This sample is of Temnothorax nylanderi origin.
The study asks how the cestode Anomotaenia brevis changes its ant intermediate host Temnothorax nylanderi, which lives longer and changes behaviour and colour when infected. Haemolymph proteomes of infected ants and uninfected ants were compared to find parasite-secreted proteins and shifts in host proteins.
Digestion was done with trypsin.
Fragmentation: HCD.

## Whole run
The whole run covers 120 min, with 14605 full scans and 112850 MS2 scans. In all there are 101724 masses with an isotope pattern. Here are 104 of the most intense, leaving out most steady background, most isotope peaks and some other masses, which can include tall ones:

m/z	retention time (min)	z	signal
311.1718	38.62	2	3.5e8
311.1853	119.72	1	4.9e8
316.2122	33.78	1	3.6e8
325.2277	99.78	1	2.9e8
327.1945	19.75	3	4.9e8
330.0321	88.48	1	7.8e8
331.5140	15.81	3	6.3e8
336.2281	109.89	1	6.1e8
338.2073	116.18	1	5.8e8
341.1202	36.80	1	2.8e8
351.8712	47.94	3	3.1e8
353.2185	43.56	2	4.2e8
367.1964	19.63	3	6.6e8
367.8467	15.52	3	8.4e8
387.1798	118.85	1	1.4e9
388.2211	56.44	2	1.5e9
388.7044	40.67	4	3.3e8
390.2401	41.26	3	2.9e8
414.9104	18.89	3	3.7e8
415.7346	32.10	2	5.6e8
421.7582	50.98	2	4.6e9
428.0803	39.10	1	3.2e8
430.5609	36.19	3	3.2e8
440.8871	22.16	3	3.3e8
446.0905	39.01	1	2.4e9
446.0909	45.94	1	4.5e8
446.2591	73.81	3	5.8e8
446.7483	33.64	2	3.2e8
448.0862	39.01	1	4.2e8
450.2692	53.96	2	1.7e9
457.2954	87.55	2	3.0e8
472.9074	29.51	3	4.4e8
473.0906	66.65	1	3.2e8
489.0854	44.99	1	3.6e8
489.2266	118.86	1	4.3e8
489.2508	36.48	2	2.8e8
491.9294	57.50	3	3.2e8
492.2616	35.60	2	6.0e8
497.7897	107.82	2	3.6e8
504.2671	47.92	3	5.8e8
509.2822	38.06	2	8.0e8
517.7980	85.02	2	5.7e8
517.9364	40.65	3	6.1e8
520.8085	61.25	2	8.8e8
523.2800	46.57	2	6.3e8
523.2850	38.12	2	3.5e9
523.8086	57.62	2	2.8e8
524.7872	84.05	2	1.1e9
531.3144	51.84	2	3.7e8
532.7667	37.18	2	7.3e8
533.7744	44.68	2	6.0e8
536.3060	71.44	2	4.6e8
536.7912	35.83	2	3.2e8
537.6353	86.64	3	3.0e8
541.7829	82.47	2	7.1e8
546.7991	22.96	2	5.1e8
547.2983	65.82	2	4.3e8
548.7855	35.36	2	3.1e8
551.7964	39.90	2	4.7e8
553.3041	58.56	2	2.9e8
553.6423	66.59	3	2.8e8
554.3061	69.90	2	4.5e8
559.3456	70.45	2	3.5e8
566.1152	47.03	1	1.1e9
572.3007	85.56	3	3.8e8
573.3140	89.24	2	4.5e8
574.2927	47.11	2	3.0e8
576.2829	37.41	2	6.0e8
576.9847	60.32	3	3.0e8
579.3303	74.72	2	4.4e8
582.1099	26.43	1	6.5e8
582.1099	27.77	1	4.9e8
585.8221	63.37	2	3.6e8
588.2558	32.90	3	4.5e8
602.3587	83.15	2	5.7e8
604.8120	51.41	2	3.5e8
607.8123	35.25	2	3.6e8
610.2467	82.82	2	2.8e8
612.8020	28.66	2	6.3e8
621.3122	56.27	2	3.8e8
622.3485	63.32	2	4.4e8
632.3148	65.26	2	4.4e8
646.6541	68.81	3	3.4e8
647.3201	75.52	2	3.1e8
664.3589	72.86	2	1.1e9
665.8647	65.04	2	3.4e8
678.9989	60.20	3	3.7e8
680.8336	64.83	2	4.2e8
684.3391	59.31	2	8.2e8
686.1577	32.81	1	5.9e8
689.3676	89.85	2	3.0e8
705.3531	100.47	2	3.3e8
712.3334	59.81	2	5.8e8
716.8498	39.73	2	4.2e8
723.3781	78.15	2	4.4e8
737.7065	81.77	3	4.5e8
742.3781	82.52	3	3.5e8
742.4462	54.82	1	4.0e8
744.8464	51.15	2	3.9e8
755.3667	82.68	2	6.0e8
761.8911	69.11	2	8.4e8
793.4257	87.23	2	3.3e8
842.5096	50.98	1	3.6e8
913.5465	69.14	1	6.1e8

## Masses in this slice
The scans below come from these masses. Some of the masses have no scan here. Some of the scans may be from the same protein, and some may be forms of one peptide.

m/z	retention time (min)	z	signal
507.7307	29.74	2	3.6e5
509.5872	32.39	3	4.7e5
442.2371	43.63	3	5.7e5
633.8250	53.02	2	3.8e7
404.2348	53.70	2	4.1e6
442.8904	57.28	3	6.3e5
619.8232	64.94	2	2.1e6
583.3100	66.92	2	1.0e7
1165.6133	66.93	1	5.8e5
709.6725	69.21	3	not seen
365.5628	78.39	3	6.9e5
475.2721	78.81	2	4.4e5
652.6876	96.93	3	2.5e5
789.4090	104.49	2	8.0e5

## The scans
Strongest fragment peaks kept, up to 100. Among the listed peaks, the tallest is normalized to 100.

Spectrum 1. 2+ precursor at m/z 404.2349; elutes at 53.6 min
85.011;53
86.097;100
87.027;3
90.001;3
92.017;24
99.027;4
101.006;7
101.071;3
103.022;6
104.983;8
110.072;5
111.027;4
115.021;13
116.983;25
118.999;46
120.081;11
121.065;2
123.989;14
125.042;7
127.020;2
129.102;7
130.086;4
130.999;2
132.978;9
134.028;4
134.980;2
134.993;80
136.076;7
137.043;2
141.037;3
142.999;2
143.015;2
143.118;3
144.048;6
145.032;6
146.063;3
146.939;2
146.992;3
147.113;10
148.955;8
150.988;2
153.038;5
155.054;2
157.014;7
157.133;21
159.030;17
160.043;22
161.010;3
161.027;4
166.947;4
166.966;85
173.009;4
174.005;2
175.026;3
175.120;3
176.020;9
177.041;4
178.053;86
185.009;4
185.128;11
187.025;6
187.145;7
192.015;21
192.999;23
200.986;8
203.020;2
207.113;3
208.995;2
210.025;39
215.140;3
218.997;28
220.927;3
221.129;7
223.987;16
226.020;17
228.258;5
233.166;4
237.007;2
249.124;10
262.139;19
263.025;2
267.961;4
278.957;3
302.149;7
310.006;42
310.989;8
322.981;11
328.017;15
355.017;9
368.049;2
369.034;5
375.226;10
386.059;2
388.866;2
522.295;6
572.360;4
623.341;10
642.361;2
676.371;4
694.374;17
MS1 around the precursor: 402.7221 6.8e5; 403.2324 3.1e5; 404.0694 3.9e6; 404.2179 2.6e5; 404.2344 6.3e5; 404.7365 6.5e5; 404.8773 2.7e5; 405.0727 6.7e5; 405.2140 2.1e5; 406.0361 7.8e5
Candidates:
1. LATFIDK - 0.50
2. LATFLDK - 0.50
Annotated peaks under the best match: imm L/I at 86.097, imm F at 120.081, y1-18 at 129.102, y1-17 at 130.086, y1 at 147.113, a2 at 157.133, b2 at 185.128, y2 at 262.139, y3 at 375.226, y4 at 522.295, y5 at 623.341, y6-18 at 676.371, y6 at 694.374

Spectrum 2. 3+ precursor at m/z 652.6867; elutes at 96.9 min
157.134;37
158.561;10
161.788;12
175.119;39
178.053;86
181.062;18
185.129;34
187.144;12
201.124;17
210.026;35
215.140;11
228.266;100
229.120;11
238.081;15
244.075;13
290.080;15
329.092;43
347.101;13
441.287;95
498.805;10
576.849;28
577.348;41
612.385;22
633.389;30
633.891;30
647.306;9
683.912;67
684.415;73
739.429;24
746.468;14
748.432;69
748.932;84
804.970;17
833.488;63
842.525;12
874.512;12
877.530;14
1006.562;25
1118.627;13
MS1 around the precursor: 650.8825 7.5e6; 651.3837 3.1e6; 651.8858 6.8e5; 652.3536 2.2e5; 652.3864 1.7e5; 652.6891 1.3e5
Candidates:
1. EC[+57.0215]GLETLGVDLRPLVQR via the M+1 peak - 0.99
Annotated peaks: y1 at 175.119, internal-TL-28 at 187.144, internal-DL-28 at 201.124, internal-TL at 215.140, internal-DL at 229.120, b2 at 290.080, b3-18 at 329.092, b3 at 347.101, y7^2 at 441.287, y8^2 at 498.805, y10^2 at 576.849, y10^2 13C at 577.348, y5 at 612.385, y11^2 at 633.389, y11^2 13C at 633.891, y12^2 at 683.912, y12^2 13C at 684.415, y13-18^2 at 739.429, y13^2 at 748.432, y13^2 13C at 748.932, y14^2 at 804.970, y15^2 at 833.488

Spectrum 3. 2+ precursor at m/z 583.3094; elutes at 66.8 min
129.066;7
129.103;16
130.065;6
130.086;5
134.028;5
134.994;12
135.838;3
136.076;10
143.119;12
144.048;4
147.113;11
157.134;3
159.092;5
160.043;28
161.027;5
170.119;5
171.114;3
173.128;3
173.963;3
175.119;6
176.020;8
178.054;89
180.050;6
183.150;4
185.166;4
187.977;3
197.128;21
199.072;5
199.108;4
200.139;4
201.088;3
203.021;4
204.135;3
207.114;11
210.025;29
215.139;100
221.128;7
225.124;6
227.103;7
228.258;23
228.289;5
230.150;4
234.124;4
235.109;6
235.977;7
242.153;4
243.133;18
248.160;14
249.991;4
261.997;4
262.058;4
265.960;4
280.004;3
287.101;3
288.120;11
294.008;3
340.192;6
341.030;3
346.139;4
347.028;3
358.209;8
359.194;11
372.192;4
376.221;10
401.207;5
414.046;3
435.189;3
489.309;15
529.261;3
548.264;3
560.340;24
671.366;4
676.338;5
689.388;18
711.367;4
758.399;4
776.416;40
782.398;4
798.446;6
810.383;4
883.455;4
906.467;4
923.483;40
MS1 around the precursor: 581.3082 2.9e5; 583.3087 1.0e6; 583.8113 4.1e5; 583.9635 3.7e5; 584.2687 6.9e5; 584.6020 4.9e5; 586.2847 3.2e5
Candidates:
1. EIFSEALQTK - 0.99
Annotated peaks: y1-18 at 129.103, y1-17 at 130.086, y1 at 147.113, internal-EA at 201.088, internal-FS-28 at 207.114, a2 at 215.139, b2-18 at 225.124, y2-18 at 230.150, internal-FS at 235.109, b2 at 243.133, y2 at 248.160, internal-SEA at 288.120, y3-18 at 358.209, y3-17 at 359.194, b3-18 at 372.192, y3 at 376.221, internal-FSEA at 435.189, y4 at 489.309, y5 at 560.340, y6-18 at 671.366, y6 at 689.388, y7-18 at 758.399, y7 at 776.416, y8-17 at 906.467, y8 at 923.483

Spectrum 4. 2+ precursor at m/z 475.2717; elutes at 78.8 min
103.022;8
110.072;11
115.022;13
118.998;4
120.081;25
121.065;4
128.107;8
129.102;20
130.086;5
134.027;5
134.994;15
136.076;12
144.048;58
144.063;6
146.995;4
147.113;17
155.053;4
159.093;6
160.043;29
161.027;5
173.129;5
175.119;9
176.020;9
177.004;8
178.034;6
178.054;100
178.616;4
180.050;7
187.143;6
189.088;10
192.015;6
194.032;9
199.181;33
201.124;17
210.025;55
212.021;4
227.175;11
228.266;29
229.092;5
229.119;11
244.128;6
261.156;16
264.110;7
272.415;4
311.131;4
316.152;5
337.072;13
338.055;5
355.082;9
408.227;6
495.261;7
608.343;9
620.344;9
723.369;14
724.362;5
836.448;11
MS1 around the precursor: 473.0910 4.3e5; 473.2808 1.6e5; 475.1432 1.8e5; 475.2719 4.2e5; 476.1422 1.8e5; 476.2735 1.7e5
Candidates:
1. ILDLSFNK - 0.99
Annotated peaks: imm F at 120.081, y1-18 at 129.102, y1-17 at 130.086, y1 at 147.113, a2 at 199.181, b2 at 227.175, y2-17 at 244.128, y2 at 261.156, internal-DLS at 316.152, y3 at 408.227, y4 at 495.261, y5 at 608.343, y6 at 723.369, y7 at 836.448

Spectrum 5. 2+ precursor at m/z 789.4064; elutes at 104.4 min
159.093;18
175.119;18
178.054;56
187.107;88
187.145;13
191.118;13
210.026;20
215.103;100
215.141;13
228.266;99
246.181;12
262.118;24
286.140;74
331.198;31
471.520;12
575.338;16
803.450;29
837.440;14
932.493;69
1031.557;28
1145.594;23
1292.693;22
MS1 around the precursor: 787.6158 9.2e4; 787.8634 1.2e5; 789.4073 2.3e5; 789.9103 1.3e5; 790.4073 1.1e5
Candidates:
1. DVAFNVEDIDTIVK - 0.99
Annotated peaks: a2 at 187.107, internal-TI-28 at 187.145, b2 at 215.103, internal-TI at 215.141, y2 at 246.181, internal-FN at 262.118, b3 at 286.140, y5 at 575.338, y7 at 803.450, y8 at 932.493, y9 at 1031.557, y10 at 1145.594, y11 at 1292.693

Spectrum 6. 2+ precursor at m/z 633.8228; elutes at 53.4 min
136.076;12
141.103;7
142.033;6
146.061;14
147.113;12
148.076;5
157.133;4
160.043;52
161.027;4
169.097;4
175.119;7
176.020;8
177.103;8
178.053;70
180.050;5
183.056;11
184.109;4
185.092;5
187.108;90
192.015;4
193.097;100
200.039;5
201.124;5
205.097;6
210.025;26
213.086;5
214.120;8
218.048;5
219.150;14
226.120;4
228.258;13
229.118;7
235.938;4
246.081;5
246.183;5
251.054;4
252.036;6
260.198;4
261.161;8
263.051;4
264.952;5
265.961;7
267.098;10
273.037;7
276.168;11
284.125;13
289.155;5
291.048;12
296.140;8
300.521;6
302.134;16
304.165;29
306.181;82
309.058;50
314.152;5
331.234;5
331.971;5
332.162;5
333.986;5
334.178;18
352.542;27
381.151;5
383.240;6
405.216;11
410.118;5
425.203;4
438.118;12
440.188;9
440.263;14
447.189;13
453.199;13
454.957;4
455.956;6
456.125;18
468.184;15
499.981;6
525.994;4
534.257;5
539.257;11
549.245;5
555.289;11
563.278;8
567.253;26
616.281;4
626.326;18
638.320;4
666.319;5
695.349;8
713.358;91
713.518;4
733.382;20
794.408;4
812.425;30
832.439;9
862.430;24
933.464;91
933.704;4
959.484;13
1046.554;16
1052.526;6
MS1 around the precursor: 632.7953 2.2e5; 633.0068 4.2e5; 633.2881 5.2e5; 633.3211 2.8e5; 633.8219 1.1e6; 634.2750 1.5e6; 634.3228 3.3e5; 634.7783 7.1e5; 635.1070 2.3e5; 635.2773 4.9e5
Candidates:
1. [+57.0215]-YLAEVATGETR - 0.85
2. something unlisted - 0.15
Annotated peaks: imm Y at 136.076, y1 at 175.119, a1 at 193.097, y2 at 276.168, a2 at 306.181, b2 at 334.178, b3 at 405.216, b4 at 534.257, y5 at 563.278, y7 at 733.382, b8 at 862.430, y9 at 933.464, y10 at 1046.554

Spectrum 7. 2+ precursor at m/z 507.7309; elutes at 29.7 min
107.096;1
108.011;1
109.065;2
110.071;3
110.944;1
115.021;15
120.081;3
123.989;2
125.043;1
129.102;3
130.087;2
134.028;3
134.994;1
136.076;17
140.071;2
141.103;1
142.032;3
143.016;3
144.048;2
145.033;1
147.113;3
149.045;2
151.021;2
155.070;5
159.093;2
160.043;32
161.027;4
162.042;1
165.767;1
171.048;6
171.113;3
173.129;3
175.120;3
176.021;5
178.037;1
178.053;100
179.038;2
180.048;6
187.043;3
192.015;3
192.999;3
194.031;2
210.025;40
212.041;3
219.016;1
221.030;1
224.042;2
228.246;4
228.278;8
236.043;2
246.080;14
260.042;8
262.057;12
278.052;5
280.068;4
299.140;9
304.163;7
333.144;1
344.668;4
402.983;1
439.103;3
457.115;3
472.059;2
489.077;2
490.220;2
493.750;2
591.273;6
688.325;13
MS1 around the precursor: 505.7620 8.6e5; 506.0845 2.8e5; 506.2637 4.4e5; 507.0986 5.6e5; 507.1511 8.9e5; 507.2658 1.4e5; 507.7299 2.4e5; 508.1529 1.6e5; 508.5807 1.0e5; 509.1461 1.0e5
Candidates:
1. YYPTADER - 0.75
2. something unlisted - 0.25
Annotated peaks: imm Y at 136.076, y1 at 175.120, a2 at 299.140, y2 at 304.163, y6^2 at 344.668, y4 at 490.220, y5 at 591.273, y6 at 688.325

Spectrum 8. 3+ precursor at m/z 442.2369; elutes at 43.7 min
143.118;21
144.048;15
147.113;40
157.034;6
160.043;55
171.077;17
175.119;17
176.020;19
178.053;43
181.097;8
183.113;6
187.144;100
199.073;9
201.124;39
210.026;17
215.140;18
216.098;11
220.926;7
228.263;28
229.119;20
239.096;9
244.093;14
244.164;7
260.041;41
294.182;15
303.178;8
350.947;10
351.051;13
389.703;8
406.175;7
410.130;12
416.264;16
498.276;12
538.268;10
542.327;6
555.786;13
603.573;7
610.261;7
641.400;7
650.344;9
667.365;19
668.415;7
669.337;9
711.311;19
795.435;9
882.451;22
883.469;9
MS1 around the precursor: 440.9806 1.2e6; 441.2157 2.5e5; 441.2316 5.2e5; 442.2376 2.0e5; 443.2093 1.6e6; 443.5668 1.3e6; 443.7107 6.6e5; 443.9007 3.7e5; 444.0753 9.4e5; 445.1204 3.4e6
Candidates:
1. TLDLSQNHLQR - 0.99
Annotated peaks: y1 at 175.119, a2 at 187.144, b2 at 215.140, y2 at 303.178, y6-17^2 at 389.703, y3 at 416.264, y8^2 at 498.276, y9^2 at 555.786, y5-17 at 650.344, y5 at 667.365, y6 at 795.435, y7 at 882.451

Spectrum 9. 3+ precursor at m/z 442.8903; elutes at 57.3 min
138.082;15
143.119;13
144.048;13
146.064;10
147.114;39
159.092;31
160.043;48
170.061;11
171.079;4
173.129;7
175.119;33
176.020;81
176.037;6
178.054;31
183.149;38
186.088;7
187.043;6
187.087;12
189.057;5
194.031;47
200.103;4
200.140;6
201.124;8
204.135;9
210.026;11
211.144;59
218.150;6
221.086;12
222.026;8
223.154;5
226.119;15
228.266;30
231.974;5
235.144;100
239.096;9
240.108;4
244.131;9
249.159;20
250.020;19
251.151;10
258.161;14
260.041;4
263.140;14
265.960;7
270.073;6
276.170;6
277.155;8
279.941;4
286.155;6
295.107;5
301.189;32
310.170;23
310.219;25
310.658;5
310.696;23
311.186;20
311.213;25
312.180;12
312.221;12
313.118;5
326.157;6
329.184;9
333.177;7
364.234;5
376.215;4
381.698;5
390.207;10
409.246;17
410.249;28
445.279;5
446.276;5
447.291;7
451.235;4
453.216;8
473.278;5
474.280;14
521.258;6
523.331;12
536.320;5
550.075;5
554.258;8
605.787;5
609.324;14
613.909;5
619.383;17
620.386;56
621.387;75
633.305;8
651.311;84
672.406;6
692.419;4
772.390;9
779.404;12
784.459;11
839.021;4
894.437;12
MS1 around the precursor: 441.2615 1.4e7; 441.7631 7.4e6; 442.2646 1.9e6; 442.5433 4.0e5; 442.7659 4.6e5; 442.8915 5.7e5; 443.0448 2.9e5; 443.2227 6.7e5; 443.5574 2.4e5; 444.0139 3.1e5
Candidates:
1. VWFDKPTYDR - 0.99
Annotated peaks: imm W at 159.092, y1 at 175.119, a2 at 258.161, b2 at 286.155, y5^2 at 326.157, y6-17^2 at 381.698, y6^2 at 390.207, y3 at 453.216, y8^2 at 521.258, y4 at 554.258, y9-17^2 at 605.787, y5-18 at 633.305, y5 at 651.311, y6 at 779.404, y7 at 894.437

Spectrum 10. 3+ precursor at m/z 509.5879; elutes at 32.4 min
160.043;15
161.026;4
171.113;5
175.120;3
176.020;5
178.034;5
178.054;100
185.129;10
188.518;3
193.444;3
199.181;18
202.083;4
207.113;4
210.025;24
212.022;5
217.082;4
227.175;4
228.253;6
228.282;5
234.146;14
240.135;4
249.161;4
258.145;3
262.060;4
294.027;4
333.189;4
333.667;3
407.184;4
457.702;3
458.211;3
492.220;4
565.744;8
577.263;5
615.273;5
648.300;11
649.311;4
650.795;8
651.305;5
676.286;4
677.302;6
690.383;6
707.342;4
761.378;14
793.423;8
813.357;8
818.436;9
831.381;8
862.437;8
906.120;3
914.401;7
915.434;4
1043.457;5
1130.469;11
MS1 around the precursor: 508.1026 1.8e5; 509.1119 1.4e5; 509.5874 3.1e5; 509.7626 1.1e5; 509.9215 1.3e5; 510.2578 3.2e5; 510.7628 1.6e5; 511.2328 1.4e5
Candidates:
1. ILAVSETHERNEE - 0.99
Annotated peaks: a2 at 199.181, b2 at 227.175, internal-AVS-18 at 240.135, internal-AVS at 258.145, y6^2 at 407.184, y7^2 at 457.702, y9^2 at 565.744, y10^2 at 615.273, y11^2 at 650.795, y5 at 676.286, y12^2 at 707.342, y6 at 813.357, y7 at 914.401, y8 at 1043.457, y9 at 1130.469

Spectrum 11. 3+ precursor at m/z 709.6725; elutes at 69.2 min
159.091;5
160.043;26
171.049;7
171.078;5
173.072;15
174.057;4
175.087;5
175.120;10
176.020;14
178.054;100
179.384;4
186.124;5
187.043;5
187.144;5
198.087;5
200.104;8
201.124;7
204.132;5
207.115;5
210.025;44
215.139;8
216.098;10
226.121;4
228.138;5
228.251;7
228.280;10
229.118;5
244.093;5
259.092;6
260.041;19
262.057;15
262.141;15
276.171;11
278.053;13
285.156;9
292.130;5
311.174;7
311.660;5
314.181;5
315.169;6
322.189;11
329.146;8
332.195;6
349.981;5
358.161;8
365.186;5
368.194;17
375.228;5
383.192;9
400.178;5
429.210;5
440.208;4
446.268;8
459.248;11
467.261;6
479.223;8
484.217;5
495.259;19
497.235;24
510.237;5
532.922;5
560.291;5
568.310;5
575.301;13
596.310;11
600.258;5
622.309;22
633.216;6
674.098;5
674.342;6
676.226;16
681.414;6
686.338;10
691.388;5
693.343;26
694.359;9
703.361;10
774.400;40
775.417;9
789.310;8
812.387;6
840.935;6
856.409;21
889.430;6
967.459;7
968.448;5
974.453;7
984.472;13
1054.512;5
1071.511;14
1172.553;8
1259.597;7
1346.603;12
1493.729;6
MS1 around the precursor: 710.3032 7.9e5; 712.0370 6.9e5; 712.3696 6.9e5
Candidates: no peptide assigned

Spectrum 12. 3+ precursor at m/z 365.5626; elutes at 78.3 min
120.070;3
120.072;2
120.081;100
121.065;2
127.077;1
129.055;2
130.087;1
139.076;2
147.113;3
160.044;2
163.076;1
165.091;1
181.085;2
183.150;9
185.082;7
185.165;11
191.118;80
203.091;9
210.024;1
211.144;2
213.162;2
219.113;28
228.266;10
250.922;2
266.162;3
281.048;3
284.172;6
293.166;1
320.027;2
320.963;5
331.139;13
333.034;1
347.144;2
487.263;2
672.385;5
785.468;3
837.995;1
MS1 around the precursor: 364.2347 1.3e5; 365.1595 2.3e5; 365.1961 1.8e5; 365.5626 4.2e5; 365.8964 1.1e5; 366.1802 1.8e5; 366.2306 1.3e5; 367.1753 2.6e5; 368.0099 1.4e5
Candidates:
1. LVPLAFGIHK - 0.70
2. something unlisted - 0.30
Annotated peaks: imm F at 120.081, y1-17 at 130.087, y1 at 147.113, a2 at 185.165, b2 at 213.162, y2-18 at 266.162, y2 at 284.172, y6 at 672.385, y7 at 785.468

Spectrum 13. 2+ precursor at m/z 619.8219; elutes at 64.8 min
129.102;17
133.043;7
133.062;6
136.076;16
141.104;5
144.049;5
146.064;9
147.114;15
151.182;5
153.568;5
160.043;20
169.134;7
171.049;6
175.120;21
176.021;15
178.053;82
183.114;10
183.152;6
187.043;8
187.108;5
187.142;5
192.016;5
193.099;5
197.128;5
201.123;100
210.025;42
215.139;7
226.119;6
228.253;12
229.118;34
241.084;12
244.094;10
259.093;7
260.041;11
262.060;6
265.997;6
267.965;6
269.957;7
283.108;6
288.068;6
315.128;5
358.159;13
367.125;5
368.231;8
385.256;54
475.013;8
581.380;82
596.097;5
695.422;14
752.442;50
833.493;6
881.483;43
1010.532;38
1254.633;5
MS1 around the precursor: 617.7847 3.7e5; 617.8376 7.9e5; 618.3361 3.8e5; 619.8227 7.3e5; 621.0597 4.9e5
Candidates:
1. DLEEGNPVPLR - 0.99
Annotated peaks: internal-PV-28 at 169.134, y1 at 175.120, internal-PV at 197.128, a2 at 201.123, b2 at 229.118, internal-EE-18 at 241.084, internal-EE at 259.093, b3 at 358.159, y3-17 at 368.231, y3 at 385.256, y5 at 581.380, y6 at 695.422, y7 at 752.442, y8 at 881.483, y9 at 1010.532

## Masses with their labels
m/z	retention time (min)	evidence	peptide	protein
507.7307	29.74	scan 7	YYPTADER (uncertain)	Spermine synthase isoform X1 (A0A6J1RI52), if the peptide is right
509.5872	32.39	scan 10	ILAVSETHERNEE	LRRCT domain-containing protein (A0A4S2KML6)
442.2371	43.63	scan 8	TLDLSQNHLQR	LRRCT domain-containing protein (A0A4S2KML6)
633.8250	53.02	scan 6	[+57.0215]-YLAEVATGETR	14-3-3 protein zeta (A0A6J1PNA7)
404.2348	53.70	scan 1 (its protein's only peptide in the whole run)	LATFIDK (I or L uncertain)	Titin-like isoform X1 (A0A6J1PG69) (rests on one peptide)
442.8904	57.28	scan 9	VWFDKPTYDR	Elongation factor 1-delta-like isoform X1 (A0A6J1Q6B3)
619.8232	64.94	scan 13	DLEEGNPVPLR	Thioredoxin-like protein 1 (A0A6J1QSD6)
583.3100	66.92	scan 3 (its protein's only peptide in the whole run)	EIFSEALQTK	Ejaculatory bulb-specific protein 3-like (A0A6J1PSF6) (rests on one peptide)
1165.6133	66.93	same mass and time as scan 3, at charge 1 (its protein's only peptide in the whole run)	EIFSEALQTK	Ejaculatory bulb-specific protein 3-like (A0A6J1PSF6) (rests on one peptide)
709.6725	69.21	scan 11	not assigned	-
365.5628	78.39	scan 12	LVPLAFGIHK (uncertain)	Elongation factor 1-delta-like isoform X1 (A0A6J1Q6B3), if the peptide is right
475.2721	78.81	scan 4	ILDLSFNK	LRRCT domain-containing protein (A0A4S2KML6)
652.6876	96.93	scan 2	EC[+57.0215]GLETLGVDLRPLVQR via the M+1 peak	LRRCT domain-containing protein (A0A4S2KML6)
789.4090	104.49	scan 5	DVAFNVEDIDTIVK	4-hydroxyphenylpyruvate dioxygenase (A0A6J1Q5A2)

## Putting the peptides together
- Scans 2, 4, 8 and 10: 4 peptides of LRRCT domain-containing protein (DBV15_00678, A0A4S2KML6, Temnothorax longispinosus). These scans cover residues 568-578, 616-623, 787-803 and 922-934 of its 934 residues.